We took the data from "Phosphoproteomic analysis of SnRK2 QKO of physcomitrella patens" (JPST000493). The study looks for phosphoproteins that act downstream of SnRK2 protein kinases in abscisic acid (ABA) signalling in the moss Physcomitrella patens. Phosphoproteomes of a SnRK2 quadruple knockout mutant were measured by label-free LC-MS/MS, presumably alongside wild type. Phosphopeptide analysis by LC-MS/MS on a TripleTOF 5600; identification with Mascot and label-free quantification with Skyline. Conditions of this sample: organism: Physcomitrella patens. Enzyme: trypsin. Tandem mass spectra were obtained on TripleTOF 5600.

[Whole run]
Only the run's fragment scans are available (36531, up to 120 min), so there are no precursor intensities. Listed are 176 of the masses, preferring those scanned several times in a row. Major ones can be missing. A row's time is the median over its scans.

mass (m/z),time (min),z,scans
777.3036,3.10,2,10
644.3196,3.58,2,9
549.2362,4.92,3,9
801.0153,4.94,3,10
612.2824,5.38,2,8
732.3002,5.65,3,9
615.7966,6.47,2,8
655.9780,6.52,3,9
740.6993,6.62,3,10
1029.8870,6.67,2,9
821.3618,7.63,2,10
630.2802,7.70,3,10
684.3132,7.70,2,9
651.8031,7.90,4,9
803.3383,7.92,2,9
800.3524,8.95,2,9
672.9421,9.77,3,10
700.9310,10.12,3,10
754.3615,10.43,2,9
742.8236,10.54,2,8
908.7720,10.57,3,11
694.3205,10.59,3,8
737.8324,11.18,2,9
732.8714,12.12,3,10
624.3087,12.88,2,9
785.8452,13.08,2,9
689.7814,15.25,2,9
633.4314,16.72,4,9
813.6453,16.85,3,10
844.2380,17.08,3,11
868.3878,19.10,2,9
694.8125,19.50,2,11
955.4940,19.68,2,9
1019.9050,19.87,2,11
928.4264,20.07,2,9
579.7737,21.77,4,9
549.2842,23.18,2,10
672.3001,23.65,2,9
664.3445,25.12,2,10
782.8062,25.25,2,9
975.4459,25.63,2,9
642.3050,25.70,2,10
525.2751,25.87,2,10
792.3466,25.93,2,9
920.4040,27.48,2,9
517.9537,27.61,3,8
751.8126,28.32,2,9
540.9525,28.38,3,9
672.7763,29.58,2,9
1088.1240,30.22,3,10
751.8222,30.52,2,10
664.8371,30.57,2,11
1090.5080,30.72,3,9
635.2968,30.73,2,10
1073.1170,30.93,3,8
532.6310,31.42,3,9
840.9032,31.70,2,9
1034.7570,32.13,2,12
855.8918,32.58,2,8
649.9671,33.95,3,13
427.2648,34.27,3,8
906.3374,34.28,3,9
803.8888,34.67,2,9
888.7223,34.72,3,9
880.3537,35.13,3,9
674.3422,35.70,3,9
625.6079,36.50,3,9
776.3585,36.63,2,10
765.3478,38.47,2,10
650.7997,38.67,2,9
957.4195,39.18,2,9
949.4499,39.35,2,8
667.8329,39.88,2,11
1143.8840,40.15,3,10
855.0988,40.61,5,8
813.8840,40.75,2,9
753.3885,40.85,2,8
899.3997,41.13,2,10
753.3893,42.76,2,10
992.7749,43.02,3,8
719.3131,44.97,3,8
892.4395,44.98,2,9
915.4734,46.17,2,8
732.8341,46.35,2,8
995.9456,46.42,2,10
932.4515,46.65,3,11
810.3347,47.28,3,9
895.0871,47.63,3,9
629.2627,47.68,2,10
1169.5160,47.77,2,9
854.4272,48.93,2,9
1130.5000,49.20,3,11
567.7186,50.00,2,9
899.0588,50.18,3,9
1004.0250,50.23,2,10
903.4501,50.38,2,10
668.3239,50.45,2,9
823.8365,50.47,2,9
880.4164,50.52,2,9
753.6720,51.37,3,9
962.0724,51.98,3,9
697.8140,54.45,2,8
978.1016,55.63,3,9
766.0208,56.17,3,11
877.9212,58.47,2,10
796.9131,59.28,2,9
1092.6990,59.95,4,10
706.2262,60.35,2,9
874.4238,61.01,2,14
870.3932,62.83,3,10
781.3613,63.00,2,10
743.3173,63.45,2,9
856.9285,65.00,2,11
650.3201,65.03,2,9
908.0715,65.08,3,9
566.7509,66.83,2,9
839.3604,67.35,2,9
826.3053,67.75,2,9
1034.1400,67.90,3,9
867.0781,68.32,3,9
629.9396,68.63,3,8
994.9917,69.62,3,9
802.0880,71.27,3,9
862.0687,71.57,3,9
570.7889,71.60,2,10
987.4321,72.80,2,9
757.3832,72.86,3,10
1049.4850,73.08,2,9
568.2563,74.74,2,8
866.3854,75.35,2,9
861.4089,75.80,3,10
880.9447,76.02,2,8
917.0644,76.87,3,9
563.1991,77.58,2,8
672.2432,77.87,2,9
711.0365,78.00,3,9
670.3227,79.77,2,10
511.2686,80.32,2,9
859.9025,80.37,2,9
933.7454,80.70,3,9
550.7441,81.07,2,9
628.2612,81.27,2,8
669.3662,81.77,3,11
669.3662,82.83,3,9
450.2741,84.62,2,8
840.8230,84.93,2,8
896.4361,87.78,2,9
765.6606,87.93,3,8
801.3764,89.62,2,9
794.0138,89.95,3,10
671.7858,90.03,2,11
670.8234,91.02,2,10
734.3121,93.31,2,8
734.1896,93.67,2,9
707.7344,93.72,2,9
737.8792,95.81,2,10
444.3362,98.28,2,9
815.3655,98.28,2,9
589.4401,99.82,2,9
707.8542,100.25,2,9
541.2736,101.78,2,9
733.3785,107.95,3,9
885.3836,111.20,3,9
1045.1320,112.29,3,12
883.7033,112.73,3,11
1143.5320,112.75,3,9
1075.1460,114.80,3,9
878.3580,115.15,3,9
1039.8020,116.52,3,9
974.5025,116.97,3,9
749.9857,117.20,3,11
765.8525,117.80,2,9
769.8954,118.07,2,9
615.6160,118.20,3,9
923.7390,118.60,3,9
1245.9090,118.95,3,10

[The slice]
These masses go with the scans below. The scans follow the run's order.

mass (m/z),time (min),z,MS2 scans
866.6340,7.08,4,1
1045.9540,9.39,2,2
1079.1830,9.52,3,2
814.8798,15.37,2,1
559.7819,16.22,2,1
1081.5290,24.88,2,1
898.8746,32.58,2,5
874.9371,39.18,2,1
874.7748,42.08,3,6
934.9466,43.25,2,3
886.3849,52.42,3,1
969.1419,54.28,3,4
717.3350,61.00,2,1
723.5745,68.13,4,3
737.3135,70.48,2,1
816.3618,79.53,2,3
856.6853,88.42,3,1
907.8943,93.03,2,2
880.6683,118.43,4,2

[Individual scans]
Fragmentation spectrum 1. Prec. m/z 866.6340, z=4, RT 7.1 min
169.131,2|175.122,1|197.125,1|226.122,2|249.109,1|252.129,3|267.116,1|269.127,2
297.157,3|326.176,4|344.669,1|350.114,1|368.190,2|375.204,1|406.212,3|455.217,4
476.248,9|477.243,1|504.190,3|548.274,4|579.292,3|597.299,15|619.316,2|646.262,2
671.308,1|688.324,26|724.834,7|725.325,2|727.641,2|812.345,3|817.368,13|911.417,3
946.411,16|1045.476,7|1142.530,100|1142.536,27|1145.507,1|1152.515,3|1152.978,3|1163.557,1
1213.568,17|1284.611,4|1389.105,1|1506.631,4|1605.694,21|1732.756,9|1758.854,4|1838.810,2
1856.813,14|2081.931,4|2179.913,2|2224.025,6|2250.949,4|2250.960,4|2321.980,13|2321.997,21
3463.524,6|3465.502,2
Peak assignments: y1+ (175.12), b2-NH3+ (269.13), internal PGAA (297.16), y6++ (344.67), internal PAT(+79.97) (350.11), y3+ (375.20), internal PVEE (455.22), y4+ (476.25), internal PAT(+79.97)PG (504.19), b5-H3PO4+ (597.30), y6-NH3+ (671.31), y6+ (688.32), y7+ (817.37), y8+ (946.41), y9+ (1045.48), y10+ (1142.53), b21-NH3++ (1152.98), y11+ (1213.57), y12+ (1284.61), b12+ (1506.63), b13+ (1605.69), b16-H3PO4+ (1856.81), b19-H3PO4+ (2081.93), b19+ (2179.91), b21-H3PO4+ (2224.03), b20+ (2250.95), b21+ (2321.98), precursor+ (3463.52)
Match: EREVT(+79.97)PEANREDVPAT(+79.97)PGAAAPVEEPDTAER
Posterior probability: 0.90

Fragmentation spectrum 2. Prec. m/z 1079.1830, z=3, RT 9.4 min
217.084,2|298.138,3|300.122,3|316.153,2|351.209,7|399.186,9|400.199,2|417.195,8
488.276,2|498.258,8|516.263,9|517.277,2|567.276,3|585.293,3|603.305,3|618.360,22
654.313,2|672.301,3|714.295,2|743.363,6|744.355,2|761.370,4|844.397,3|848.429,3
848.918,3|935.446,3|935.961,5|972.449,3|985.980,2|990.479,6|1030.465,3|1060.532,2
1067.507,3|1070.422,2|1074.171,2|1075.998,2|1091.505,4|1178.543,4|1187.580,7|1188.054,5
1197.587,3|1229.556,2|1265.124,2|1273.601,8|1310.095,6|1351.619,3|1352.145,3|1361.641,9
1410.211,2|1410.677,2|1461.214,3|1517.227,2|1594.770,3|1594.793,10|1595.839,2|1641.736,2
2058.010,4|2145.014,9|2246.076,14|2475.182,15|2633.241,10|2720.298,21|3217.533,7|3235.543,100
Peak assignments: b3-H2O+ (298.14), b3+ (316.15), y3+ (351.21), b4-H2O+ (399.19), b4+ (417.20), b5-H2O+ (498.26), b5+ (516.26), b6-H2O+ (585.29), b6+ (603.31), y6+ (618.36), b8-H2O+ (743.36), b8+ (761.37), b9-H2O+ (844.40), y17++ (848.43), y19++ (935.45), b10-H2O+ (972.45), y20++ (985.98), b10+ (990.48), y10+ (1060.53), b11+ (1091.51), b12+ (1178.54), y24++ (1187.58), y11+ (1197.59), y25-NH3++ (1229.56), y26++ (1273.60), y28-H2O++ (1351.62), y28-NH3++ (1352.15), y16+ (1594.79), b17+ (1641.74), y21+ (2058.01), y22+ (2145.01), y23+ (2246.08), y25+ (2475.18), y27+ (2633.24), y28+ (2720.30), precursor+ (3235.54)
Match: VTDTVSSATQTSSTSSTPTGAAHNEAQPGIFGK
Posterior probability: 0.99

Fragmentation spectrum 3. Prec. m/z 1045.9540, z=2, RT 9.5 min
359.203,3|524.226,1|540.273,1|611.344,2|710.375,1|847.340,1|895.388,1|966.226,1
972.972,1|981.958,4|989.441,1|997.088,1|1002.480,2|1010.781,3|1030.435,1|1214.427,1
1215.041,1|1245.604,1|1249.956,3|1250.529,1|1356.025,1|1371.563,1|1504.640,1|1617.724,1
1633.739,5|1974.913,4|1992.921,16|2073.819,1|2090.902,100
Peak assignments: y3+ (359.20), y7+ (847.34), y13+ (1504.64), y14+ (1633.74), precursor+ (2090.90)
Match: GREDESTIEVQSFSS(+79.97)PSR
Posterior probability: 0.35
Could also be: GREDESTIEVQS(+79.97)FSSPSR - 0.10; GREDESTIEVQSFS(+79.97)SPSR - 0.10
Positional isomers that this scan does not fully resolve.

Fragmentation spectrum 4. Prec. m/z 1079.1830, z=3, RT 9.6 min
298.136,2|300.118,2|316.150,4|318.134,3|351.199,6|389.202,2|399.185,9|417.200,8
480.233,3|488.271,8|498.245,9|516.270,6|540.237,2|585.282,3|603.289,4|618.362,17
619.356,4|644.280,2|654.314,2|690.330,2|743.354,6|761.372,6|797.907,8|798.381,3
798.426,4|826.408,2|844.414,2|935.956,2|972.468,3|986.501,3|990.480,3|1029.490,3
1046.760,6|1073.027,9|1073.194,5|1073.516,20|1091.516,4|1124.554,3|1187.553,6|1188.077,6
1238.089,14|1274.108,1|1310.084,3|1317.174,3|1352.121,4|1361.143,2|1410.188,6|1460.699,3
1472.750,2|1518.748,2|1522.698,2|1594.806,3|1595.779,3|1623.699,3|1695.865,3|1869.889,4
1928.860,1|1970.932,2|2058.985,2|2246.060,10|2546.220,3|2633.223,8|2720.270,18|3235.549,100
The same precursor as scan 2 and at about the same time. The peaks in common include scan 2's b10+, b11+, y6+, y16+, y23+, y24++, y27+ and y28+.
Peak assignments: b3-H2O+ (298.14), b3+ (316.15), y3+ (351.20), a4+ (389.20), b4-H2O+ (399.19), b4+ (417.20), a5+ (488.27), b5+ (516.27), b6-H2O+ (585.28), b6+ (603.29), y6+ (618.36), b7+ (690.33), b8-H2O+ (743.35), b8+ (761.37), y16++ (797.91), b9-H2O+ (844.41), b10-H2O+ (972.47), b10+ (990.48), y21++ (1029.49), y22++ (1073.03), precursor-H2O+++ (1073.19), precursor-NH3+++ (1073.52), b11+ (1091.52), y24++ (1187.55), y25++ (1238.09), y28-NH3++ (1352.12), y29++ (1410.19), y30++ (1460.70), b16-H2O+ (1522.70), y16+ (1594.81), y17+ (1695.87), y19+ (1869.89), y20+ (1970.93), y23+ (2246.06), y26+ (2546.22), y27+ (2633.22), y28+ (2720.27), precursor+ (3235.55)
Match: VTDTVSSATQTSSTSSTPTGAAHNEAQPGIFGK
Posterior probability: 0.99

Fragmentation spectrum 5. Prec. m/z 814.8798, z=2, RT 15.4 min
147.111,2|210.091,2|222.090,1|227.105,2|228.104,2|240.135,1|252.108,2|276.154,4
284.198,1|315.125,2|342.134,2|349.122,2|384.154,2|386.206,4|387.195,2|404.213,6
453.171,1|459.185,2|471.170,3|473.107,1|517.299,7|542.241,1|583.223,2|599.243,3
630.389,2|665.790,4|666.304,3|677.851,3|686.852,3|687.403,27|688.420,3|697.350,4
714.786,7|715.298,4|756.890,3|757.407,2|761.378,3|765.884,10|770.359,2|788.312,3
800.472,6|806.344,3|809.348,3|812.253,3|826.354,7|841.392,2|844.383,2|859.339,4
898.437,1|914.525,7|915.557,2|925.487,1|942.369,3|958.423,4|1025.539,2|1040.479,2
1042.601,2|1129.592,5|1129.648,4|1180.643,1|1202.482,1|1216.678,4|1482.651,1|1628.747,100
Peak assignments: y1+ (147.11), y2+ (276.15), internal IGL (284.20), b4-H3PO4+ (315.13), y3-H2O+ (386.21), y3+ (404.21), y4+ (517.30), y5+ (630.39), y13-H3PO4++ (686.85), y6+ (687.40), precursor-H3PO4++ (765.88), y7+ (800.47), b8-NH3+ (812.25), b9-H3PO4+ (844.38), y8+ (914.53), b9+ (942.37), y9+ (1042.60), b14+ (1482.65), precursor+ (1628.75)
Match: GTSS(+79.97)SSQNIGLLQEK
Posterior probability: 0.40
Could also be: GTSSS(+79.97)SQNIGLLQEK - 0.25; GTSSSS(+79.97)QNIGLLQEK - 0.15; GTS(+79.97)SSSQNIGLLQEK - 0.15
Positional isomers that this scan does not fully resolve.

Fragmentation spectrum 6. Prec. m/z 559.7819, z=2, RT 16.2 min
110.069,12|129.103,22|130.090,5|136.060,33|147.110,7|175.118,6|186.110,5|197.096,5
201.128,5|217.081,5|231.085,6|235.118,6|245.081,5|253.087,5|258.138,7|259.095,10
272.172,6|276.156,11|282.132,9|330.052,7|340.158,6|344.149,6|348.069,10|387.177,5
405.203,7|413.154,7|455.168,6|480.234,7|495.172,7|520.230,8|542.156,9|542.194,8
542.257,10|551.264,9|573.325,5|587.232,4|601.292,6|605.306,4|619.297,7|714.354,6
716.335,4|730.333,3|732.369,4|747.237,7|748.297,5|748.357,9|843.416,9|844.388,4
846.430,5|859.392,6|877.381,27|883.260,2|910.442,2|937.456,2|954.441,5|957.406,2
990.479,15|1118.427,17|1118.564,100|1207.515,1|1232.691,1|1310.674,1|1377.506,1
Peak assignments: y1-H2O+ (129.10), y1+ (147.11), y2+ (276.16), internal EVD (344.15), y3+ (405.20), y4+ (520.23), precursor-NH3++ (551.26), y5-H2O+ (601.29), y5+ (619.30), b6+ (714.35), y6-H2O+ (730.33), b7+ (843.42), y7+ (877.38), b8-H2O+ (954.44), y8+ (990.48), precursor+ (1118.56)
Match: KIEEVDEEK
Posterior probability: 0.99

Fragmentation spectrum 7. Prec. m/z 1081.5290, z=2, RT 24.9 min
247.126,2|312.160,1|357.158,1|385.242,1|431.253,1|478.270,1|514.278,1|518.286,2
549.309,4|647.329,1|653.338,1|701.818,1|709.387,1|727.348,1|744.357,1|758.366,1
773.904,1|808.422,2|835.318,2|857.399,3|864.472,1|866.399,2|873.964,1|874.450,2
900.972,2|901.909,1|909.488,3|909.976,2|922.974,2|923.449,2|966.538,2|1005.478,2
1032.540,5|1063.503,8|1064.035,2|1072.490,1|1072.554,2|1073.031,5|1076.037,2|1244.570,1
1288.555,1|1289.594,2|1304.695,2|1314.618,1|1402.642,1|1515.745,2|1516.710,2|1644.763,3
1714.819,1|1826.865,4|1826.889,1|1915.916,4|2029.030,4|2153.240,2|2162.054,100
Peak assignments: y2+ (247.13), internal SLAL (385.24), y4+ (431.25), b4+ (478.27), y5+ (518.29), b5+ (549.31), y6+ (647.33), b13++ (701.82), b14-H3PO4++ (709.39), b14++ (758.37), b15-H3PO4++ (773.90), b16-H2O++ (857.40), b8+ (864.47), b16++ (866.40), b17-H3PO4++ (873.96), y8+ (874.45), b18-H3PO4++ (909.49), precursor-H3PO4++ (1032.54), precursor-NH3++ (1073.03), b13-H3PO4+ (1304.70), b13+ (1402.64), b14+ (1515.75), y14+ (1516.71), b15+ (1644.76), b17-H2O+ (1826.89), b18+ (1915.92), b19+ (2029.03)
Match: LNIHAPAFGS(+79.97)TVNLESLALD
Posterior probability: 0.65
Could also be: LNIHAPAFGST(+79.97)VNLESLALD - 0.30
Positional isomers that this scan does not fully resolve.

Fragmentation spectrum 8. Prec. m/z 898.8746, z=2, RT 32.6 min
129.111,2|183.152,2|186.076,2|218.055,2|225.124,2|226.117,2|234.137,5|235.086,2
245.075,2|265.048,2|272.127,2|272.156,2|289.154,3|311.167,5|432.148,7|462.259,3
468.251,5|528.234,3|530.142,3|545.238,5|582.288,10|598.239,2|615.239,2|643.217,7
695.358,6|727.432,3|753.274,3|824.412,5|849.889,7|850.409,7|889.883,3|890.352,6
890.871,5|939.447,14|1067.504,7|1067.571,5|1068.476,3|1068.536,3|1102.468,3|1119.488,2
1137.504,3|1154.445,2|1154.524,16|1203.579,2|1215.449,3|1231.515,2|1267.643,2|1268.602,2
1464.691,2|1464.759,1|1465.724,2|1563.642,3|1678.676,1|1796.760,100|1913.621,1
Peak assignments: b4-H3PO4+ (432.15), y4+ (468.25), b4+ (530.14), b5-H3PO4+ (545.24), y5+ (582.29), b5+ (643.22), y7+ (824.41), precursor-H3PO4++ (849.89), precursor-H2O++ (889.88), precursor-NH3++ (890.35), y8+ (939.45), y9+ (1067.50), y10-NH3+ (1137.50), y10+ (1154.52), b10+ (1215.45), b11-H3PO4+ (1231.52), y13-H3PO4+ (1464.69)
Match: SM(+15.99)S(+79.97)QLSQDEINSFSK
Posterior probability: 0.50
Could also be: S(+79.97)M(+15.99)SQLSQDEINSFSK - 0.45
Positional isomers that this scan does not fully resolve.

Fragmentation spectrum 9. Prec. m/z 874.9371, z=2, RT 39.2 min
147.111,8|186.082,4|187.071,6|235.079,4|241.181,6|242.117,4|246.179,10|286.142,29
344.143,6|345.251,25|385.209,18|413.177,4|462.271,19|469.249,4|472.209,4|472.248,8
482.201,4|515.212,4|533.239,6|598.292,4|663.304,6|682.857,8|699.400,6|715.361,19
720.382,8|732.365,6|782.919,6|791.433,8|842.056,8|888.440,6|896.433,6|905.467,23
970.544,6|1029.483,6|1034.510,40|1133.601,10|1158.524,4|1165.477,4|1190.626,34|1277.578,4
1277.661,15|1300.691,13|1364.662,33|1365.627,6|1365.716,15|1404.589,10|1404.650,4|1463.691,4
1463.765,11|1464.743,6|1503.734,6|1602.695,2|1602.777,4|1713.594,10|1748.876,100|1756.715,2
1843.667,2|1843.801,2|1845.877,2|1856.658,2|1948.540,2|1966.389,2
Peak assignments: y1+ (147.11), b2+ (187.07), y2+ (246.18), b3+ (286.14), y3+ (345.25), b4+ (385.21), b5+ (472.25), b7-H2O+ (598.29), b8+ (715.36), y6+ (720.38), y14++ (732.37), y7+ (791.43), y8-NH3+ (888.44), y8+ (905.47), b11+ (1029.48), y9+ (1034.51), y10+ (1133.60), b12-H2O+ (1158.52), y11+ (1190.63), y12+ (1277.66), y13+ (1364.66), b14+ (1404.65), y14+ (1463.77), b16+ (1602.78), precursor+ (1748.88)
Match: DAVVSSGVENAM(+15.99)DIVVK
Posterior probability: 0.99

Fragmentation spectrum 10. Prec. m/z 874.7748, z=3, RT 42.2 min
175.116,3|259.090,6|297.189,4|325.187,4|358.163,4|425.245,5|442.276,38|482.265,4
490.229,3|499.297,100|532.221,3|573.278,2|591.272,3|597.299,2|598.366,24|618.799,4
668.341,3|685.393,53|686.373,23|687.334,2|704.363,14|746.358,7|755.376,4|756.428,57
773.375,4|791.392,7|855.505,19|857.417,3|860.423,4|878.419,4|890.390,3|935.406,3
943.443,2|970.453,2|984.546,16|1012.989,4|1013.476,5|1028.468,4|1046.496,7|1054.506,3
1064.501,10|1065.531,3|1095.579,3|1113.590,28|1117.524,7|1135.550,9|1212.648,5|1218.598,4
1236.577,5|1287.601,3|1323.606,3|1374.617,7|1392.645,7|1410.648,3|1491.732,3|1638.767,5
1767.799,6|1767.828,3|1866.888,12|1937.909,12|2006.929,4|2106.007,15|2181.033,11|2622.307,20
Peak assignments: y1+ (175.12), internal EE (259.09), b4-H2O+ (325.19), y4-NH3+ (425.25), y4+ (442.28), y5-NH3+ (482.27), b5+ (490.23), y5+ (499.30), b6-H2O+ (573.28), b6+ (591.27), y6+ (598.37), y7+ (685.39), b7+ (704.36), y8+ (756.43), b8-H2O+ (773.38), b8+ (791.39), y9+ (855.51), b9-H2O+ (860.42), b9+ (878.42), y10+ (984.55), b10-H2O+ (1046.50), b10+ (1064.50), y11-H2O+ (1095.58), y11+ (1113.59), b11-H2O+ (1117.52), b11+ (1135.55), y12+ (1212.65), b12-H2O+ (1218.60), b12+ (1236.58), b13+ (1323.61), b14-H2O+ (1392.65), b14+ (1410.65), b15-H2O+ (1491.73), b16+ (1638.77), b17+ (1767.80), b18+ (1866.89), b19+ (1937.91), b20-H2O+ (2006.93), b21-H2O+ (2106.01), b22+ (2181.03), precursor+ (2622.31)
Match: AGTIM(+15.99)TLSSWATSSVEEVASVGPGIR
Posterior probability: 0.99

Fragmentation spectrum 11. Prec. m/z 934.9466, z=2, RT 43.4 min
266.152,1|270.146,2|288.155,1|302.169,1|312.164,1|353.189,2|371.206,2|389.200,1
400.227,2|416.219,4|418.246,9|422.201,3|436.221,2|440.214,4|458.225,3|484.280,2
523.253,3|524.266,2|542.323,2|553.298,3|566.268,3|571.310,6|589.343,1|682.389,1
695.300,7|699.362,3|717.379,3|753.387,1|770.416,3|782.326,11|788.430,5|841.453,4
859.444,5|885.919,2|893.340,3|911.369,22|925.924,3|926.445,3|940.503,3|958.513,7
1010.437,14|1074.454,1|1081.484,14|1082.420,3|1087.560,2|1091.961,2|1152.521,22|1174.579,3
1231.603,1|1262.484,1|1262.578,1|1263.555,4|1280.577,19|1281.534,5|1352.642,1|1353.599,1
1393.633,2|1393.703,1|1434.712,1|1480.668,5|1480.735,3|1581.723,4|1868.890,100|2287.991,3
Peak assignments: b3-H2O+ (270.15), b3+ (288.16), internal SLT (302.17), b4+ (389.20), y4+ (436.22), b5-H2O+ (458.23), y5+ (523.25), b6-H2O+ (571.31), y7+ (695.30), b7-H2O+ (699.36), b7+ (717.38), b8-H2O+ (770.42), y8+ (782.33), b8+ (788.43), b9-H2O+ (841.45), b9+ (859.44), y9+ (911.37), precursor-H2O++ (925.92), precursor-NH3++ (926.45), b10-H2O+ (940.50), b10+ (958.51), y10+ (1010.44), y11+ (1081.48), b11+ (1087.56), y12+ (1152.52), b12+ (1174.58), b13+ (1231.60), y13-H2O+ (1262.58), y13-NH3+ (1263.56), y13+ (1280.58), y14+ (1393.63), y15+ (1480.67), y16+ (1581.72), precursor+ (1868.89)
Match: SSLTSLQAAVESGDSSSSR
Posterior probability: 0.99

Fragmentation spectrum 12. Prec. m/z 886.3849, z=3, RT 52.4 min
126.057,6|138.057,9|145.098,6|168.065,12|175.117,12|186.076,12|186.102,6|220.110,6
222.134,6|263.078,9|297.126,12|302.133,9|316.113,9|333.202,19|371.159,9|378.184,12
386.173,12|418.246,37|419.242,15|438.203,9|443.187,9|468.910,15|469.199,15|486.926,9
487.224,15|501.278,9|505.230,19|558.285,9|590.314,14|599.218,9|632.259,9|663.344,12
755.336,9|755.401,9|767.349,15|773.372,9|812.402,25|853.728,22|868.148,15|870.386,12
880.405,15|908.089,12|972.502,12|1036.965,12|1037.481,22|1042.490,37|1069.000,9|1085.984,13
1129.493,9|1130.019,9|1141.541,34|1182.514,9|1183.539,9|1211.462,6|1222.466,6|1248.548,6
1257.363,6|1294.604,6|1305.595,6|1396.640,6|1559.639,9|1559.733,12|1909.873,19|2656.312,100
Peak assignments: a2+ (145.10), y1+ (175.12), b3+ (302.13), b5-H2O+ (469.20), b5+ (487.22), y5+ (505.23), b6-H2O+ (632.26), y8+ (812.40), precursor-H3PO4+++ (853.73), y17-H3PO4++ (870.39), y20-H3PO4++ (1036.97), y10+ (1042.49), y20++ (1085.98), y11+ (1141.54), y19-H3PO4+ (1909.87)
Match: TAEGQYGLS(+79.97)EDDGLVTEGHLGDASR
Posterior probability: 0.90

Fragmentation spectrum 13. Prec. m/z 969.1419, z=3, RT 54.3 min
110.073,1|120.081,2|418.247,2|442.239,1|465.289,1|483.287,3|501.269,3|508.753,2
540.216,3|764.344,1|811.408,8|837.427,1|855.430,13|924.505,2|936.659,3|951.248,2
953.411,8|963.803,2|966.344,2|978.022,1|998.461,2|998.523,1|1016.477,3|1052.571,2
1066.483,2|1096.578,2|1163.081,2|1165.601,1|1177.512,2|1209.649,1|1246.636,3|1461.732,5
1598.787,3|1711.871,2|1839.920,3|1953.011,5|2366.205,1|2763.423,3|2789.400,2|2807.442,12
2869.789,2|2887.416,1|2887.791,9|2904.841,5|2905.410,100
Peak assignments: imm. H (110.07), y4-H3PO4+ (442.24), b5-H2O+ (465.29), b5+ (483.29), y4+ (540.22), y8-H3PO4+ (855.43), y8+ (953.41), y9+ (1066.48), y10-H3PO4+ (1096.58), y21-H3PO4++ (1163.08), y11-H3PO4+ (1209.65), b12+ (1246.64), b14+ (1461.73), b15+ (1598.79), b16+ (1711.87), b17+ (1839.92), b18+ (1953.01), b22+ (2366.21), precursor+ (2905.41)
Match: KGSPLPSSYTLDSQHIQIPTSQPTS(+79.97)R
Posterior probability: 0.60
Could also be: KGSPLPSSYTLDSQHIQIPTSQPT(+79.97)SR - 0.30
Positional isomers that this scan does not fully resolve.

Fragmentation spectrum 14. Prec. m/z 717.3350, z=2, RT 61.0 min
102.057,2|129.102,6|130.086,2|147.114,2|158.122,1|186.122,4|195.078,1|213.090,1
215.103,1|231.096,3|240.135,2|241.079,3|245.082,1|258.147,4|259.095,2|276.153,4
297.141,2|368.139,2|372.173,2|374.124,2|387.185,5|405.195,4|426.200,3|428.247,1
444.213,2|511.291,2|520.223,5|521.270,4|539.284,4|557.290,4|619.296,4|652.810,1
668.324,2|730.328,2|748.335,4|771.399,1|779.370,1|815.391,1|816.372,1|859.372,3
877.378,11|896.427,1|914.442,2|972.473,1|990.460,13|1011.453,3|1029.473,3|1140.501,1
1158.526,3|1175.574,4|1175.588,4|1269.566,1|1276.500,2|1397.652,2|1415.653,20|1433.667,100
Relative to scan 6, this peptide measures about 315.11 Da heavier. The peaks in common include that scan's y1+, y2+, y3+, y4+, y5+, y7+ and y8+. Moved by the same mass: that scan's b6+ to 1029.47 (b9+ here), b7+ to 1158.53 (b10+ here).
Peak assignments: y1-H2O+ (129.10), y1-NH3+ (130.09), y1+ (147.11), a2+ (231.10), b2-H2O+ (241.08), y2-H2O+ (258.15), b2+ (259.10), y2+ (276.15), internal IEE (372.17), y3-H2O+ (387.19), y3+ (405.20), b4-H2O+ (426.20), internal EGKI (428.25), b4+ (444.21), y4+ (520.22), b5-H2O+ (539.28), b5+ (557.29), y5+ (619.30), y11++ (652.81), b6-H2O+ (668.32), y6-H2O+ (730.33), y6+ (748.34), b7+ (815.39), y7-H2O+ (859.37), y7+ (877.38), b8-H2O+ (896.43), b8+ (914.44), y8+ (990.46), b9-H2O+ (1011.45), b9+ (1029.47), b10-H2O+ (1140.50), b10+ (1158.53), y10+ (1175.57), b11-H2O+ (1269.57), precursor+ (1433.67)
Match: EEGKIEEVDEEK
Posterior probability: 0.99

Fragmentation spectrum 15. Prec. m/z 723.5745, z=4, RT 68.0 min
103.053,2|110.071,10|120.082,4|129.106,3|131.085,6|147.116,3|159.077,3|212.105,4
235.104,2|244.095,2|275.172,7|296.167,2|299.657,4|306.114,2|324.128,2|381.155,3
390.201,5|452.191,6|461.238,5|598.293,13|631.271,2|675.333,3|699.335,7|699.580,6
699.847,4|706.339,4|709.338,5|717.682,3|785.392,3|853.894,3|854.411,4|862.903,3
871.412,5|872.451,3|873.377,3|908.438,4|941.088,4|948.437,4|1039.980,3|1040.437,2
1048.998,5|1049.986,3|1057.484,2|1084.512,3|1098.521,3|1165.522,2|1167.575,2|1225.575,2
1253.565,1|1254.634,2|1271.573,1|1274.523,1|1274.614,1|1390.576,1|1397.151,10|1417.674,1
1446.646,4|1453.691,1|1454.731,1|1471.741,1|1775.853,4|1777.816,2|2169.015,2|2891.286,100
Peak assignments: imm. H (110.07), imm. F (120.08), b2+ (159.08), internal ADG (244.10), y3+ (275.17), y6++ (299.66), internal HADG (381.16), y4+ (390.20), y5+ (461.24), y6+ (598.29), b15++ (853.89), y9-NH3+ (854.41), y9+ (871.41), b20-H3PO4++ (1098.52), y21-H3PO4++ (1167.58), y14-H3PO4+ (1471.74), precursor+ (2891.29)
Match: ASGEDRPSNFFNRLDS(+79.97)FSSVHADGAK
Posterior probability: 0.60
Could also be: ASGEDRPSNFFNRLDSFS(+79.97)SVHADGAK - 0.15; ASGEDRPSNFFNRLDSFSS(+79.97)VHADGAK - 0.10; ASGEDRPS(+79.97)NFFNRLDSFSSVHADGAK - 0.05
Positional isomers that this scan does not fully resolve.

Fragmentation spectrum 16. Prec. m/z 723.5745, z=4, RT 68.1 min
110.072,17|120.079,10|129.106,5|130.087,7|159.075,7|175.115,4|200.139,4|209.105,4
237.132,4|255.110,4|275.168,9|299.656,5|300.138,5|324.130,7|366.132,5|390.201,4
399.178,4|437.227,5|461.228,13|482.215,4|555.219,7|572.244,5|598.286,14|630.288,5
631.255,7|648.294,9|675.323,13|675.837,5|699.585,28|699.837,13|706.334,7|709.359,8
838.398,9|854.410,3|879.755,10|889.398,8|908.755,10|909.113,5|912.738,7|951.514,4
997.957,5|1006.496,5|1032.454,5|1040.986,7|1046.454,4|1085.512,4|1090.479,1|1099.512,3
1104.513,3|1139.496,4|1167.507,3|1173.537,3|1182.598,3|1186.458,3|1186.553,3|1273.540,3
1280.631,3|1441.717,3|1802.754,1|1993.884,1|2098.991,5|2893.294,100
Peak assignments: imm. H (110.07), imm. F (120.08), y1-NH3+ (130.09), b2+ (159.08), y2-H2O+ (200.14), y3+ (275.17), y6++ (299.66), y4+ (390.20), y5+ (461.23), y6+ (598.29), y19-H3PO4++ (1040.99), y18++ (1046.45)
Match: ASGEDRPSNFFNRLDSFS(+79.97)SVHADGAK
Posterior probability: 0.25
Could also be: ASGEDRPSNFFNRLDS(+79.97)FSSVHADGAK - 0.25; ASGEDRPSNFFNRLDSFSS(+79.97)VHADGAK - 0.20; ASGEDRPS(+79.97)NFFNRLDSFSSVHADGAK - 0.20
Positional isomers that this scan does not fully resolve.

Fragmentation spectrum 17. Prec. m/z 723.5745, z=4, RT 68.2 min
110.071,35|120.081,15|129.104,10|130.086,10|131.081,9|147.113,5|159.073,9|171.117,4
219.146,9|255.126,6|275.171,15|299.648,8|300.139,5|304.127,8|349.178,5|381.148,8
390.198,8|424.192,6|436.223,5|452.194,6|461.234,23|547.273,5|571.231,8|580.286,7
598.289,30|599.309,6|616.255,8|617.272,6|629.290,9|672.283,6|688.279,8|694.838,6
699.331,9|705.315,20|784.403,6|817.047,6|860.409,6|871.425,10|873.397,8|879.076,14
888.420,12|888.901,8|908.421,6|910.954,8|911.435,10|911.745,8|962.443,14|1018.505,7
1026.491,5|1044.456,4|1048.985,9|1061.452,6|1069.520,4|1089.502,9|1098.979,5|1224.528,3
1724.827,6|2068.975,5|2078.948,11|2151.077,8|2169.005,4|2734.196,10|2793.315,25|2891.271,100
Peak assignments: imm. H (110.07), imm. F (120.08), y1-NH3+ (130.09), a2+ (131.08), y1+ (147.11), y3+ (275.17), y6++ (299.65), y7++ (349.18), internal HADG (381.15), y4+ (390.20), y9++ (436.22), y5+ (461.23), y6-H2O+ (580.29), y6+ (598.29), y8+ (784.40), y9+ (871.43), b16-H3PO4++ (888.42), y24+++ (911.75), y10+ (1018.51), b10-NH3+ (1044.46), b19-H3PO4++ (1048.99), b10+ (1061.45), y20-H3PO4++ (1089.50), precursor+ (2891.27)
Match: ASGEDRPSNFFNRLDS(+79.97)FSSVHADGAK
Posterior probability: 0.80
Could also be: ASGEDRPS(+79.97)NFFNRLDSFSSVHADGAK - 0.10
Positional isomers that this scan does not fully resolve.

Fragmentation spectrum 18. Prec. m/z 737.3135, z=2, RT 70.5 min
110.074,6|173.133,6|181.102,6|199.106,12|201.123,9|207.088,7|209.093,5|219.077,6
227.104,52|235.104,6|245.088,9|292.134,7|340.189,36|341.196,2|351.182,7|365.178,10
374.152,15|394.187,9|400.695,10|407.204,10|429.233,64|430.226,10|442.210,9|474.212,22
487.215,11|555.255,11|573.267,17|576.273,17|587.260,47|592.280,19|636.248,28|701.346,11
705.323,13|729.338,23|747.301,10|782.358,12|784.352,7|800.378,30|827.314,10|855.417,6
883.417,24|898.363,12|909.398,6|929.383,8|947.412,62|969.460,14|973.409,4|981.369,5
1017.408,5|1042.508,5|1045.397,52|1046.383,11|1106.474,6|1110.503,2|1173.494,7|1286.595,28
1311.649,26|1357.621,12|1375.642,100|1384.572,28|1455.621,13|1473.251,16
Peak assignments: imm. H (110.07), internal PE-CO (199.11), b2+ (201.12), internal PE-H2O (209.09), internal PE (227.10), internal PEL (340.19), b7-H3PO4++ (365.18), internal GQHA (394.19), b8-H3PO4++ (400.70), b4-H3PO4+ (407.20), y4+ (429.23), b9-H3PO4++ (474.21), y5+ (576.27), b11-H3PO4++ (587.26), b6-H3PO4+ (592.28), b11++ (636.25), b7-H3PO4+ (729.34), y7+ (784.35), b8-H3PO4+ (800.38), b7+ (827.31), b8+ (898.36), b9-H3PO4+ (947.41), y9+ (969.46), y10-CH4SO+ (1042.51), b9+ (1045.40), b11-H3PO4+ (1173.49), b12-H3PO4+ (1286.60), b12+ (1384.57)
Match: TVS(+79.97)HGQHAM(+15.99)PELA
Posterior probability: 0.95
Could also be: T(+79.97)VSHGQHAM(+15.99)PELA - 0.05
Positional isomers that this scan does not fully resolve.

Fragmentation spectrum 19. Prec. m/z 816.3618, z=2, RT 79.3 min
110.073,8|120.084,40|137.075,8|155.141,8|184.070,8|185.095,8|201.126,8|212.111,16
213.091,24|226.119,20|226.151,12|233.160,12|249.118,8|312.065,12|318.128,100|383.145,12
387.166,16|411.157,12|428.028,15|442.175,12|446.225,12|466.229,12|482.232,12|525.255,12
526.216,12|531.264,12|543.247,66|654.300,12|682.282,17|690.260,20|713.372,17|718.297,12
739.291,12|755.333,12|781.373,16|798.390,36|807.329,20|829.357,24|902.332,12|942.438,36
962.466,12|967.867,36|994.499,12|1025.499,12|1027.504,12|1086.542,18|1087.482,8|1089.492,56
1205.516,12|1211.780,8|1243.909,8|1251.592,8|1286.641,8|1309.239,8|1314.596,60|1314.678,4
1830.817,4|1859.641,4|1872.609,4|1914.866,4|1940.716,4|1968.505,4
Peak assignments: imm. H (110.07), imm. F (120.08), internal PQ (226.12), y3+ (318.13), y5-NH3+ (526.22), y5+ (543.25), a6+ (654.30), b6+ (682.28), internal PAFHFL (713.37), b13-NH3++ (755.33), b7+ (829.36), b8+ (942.44), y9+ (1087.48), b9+ (1089.49), b11+ (1314.60)
Match: DNPAFHFLM(+15.99)PQPDS
Posterior probability: 0.90

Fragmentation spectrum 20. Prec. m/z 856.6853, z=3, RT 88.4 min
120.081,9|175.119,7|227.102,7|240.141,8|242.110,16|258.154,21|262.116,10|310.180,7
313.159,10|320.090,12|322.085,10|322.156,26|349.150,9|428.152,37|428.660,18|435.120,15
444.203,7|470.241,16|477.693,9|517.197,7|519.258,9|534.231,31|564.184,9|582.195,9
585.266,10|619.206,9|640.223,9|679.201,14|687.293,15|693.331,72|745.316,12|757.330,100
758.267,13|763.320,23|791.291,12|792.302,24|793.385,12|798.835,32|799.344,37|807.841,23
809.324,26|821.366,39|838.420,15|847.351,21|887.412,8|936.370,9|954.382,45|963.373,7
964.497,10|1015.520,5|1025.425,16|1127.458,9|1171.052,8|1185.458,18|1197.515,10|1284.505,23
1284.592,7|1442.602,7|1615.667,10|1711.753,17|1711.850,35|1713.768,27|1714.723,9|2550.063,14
Peak assignments: imm. F (120.08), y1+ (175.12), b3+ (320.09), internal PGS(+79.97) (322.09), y2+ (322.16), y7++ (428.15), b4+ (435.12), y4-CH4SO+ (470.24), y8++ (477.69), y4+ (534.23), b5-H2O+ (564.18), b5+ (582.20), b6-NH3+ (679.20), b7-CH4SO+ (745.32), y7-H3PO4+ (757.33), y6+ (758.27), b7-H2O+ (791.29), b7-NH3+ (792.30), b7+ (809.32), y8-H2O+ (936.37), y8+ (954.38), b9-H2O+ (963.37), y9+ (1025.43), b11+ (1185.46), y11+ (1197.52), b12+ (1284.51), b14+ (1442.60), b17+ (1713.77)
Match: GM(+15.99)DDFNLDGGFVSATAVPGS(+79.97)PDM(+15.99)R
Posterior probability: 0.99

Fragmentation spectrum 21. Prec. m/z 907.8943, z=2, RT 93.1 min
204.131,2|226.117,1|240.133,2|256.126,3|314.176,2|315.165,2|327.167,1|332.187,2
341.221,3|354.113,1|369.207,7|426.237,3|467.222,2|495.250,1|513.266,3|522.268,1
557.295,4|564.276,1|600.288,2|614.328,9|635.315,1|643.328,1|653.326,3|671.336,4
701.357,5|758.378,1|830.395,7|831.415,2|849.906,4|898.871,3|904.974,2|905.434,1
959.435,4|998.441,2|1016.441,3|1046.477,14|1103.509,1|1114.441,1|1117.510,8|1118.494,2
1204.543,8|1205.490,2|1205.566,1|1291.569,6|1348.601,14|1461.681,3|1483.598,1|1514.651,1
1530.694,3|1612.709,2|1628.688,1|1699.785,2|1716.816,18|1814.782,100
Peak assignments: y2+ (204.13), internal PQ (226.12), b3-H3PO4+ (256.13), y3-NH3+ (315.17), y3+ (332.19), b3+ (354.11), b4-H3PO4+ (369.21), b5-H3PO4+ (426.24), b6-H3PO4+ (513.27), y5+ (557.30), b7-H3PO4+ (600.29), y6+ (614.33), b8-H3PO4+ (671.34), y7+ (701.36), b9-H3PO4+ (758.38), y8+ (830.40), precursor-H2O++ (898.87), y9+ (959.44), b11-H3PO4+ (1016.44), y10+ (1046.48), b11+ (1114.44), y11+ (1117.51), y12+ (1204.54), y13+ (1291.57), y14+ (1348.60), y15+ (1461.68), b15+ (1483.60), y16-H3PO4+ (1530.69), y16+ (1628.69), precursor+ (1814.78)
Match: SVS(+79.97)LGSSASEESGPQQGK
Posterior probability: 0.75
Could also be: S(+79.97)VSLGSSASEESGPQQGK - 0.20
Positional isomers that this scan does not fully resolve.

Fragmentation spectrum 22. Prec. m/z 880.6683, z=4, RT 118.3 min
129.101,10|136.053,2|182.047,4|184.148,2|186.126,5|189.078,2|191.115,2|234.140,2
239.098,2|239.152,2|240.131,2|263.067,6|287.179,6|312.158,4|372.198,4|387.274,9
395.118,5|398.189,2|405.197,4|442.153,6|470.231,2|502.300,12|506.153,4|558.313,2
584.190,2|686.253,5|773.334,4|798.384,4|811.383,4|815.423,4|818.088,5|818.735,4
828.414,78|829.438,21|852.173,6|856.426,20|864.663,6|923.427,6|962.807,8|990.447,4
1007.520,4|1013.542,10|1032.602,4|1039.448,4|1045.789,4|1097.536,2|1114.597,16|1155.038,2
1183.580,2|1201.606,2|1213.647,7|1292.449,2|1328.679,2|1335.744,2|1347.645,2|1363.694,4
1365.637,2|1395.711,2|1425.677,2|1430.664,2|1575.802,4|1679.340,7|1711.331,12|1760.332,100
Peak assignments: b2+ (263.07), internal PDV (312.16), y10+++ (372.20), y3+ (387.27), b11+++ (405.20), b4-CH4SO+ (442.15), y4+ (502.30), b4+ (506.15), b14-NH3++ (798.38), y7-NH3+ (811.38), y7+ (828.41), b15++ (856.43), precursor-CH4SO++++ (864.66), y26+++ (962.81), y9+ (1013.54), b18-NH3++ (1039.45), y10+ (1114.60), y11+ (1213.65), y12+ (1328.68), precursor++ (1760.33)
Match: DM(+15.99)DQKPLGSPKRENVDST(+79.97)PDVTGKPNDDLVR
Posterior probability: 0.50
Could also be: DM(+15.99)DQKPLGSPKRENVDS(+79.97)TPDVTGKPNDDLVR - 0.35
Positional isomers that this scan does not fully resolve.

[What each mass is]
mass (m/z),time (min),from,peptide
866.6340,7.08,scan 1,EREVT(+79.97)PEANREDVPAT(+79.97)PGAAAPVEEPDTAER
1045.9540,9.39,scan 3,GREDESTIEVQSFSS(+79.97)PSR (only a guess)
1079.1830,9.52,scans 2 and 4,VTDTVSSATQTSSTSSTPTGAAHNEAQPGIFGK
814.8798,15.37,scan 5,GTSS(+79.97)SSQNIGLLQEK (site uncertain)
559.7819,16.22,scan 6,KIEEVDEEK
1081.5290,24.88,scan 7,LNIHAPAFGS(+79.97)TVNLESLALD (site uncertain)
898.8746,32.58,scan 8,SM(+15.99)S(+79.97)QLSQDEINSFSK (site uncertain)
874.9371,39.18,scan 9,DAVVSSGVENAM(+15.99)DIVVK
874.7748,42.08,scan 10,AGTIM(+15.99)TLSSWATSSVEEVASVGPGIR
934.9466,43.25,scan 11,SSLTSLQAAVESGDSSSSR
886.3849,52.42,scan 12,TAEGQYGLS(+79.97)EDDGLVTEGHLGDASR
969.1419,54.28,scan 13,KGSPLPSSYTLDSQHIQIPTSQPTS(+79.97)R (site uncertain)
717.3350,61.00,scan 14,EEGKIEEVDEEK
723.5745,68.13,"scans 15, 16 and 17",ASGEDRPSNFFNRLDS(+79.97)FSSVHADGAK (site uncertain)
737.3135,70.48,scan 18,TVS(+79.97)HGQHAM(+15.99)PELA (site uncertain)
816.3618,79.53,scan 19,DNPAFHFLM(+15.99)PQPDS
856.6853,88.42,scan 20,GM(+15.99)DDFNLDGGFVSATAVPGS(+79.97)PDM(+15.99)R
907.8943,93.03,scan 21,SVS(+79.97)LGSSASEESGPQQGK (site uncertain)
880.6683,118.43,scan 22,DM(+15.99)DQKPLGSPKRENVDST(+79.97)PDVTGKPNDDLVR (site uncertain)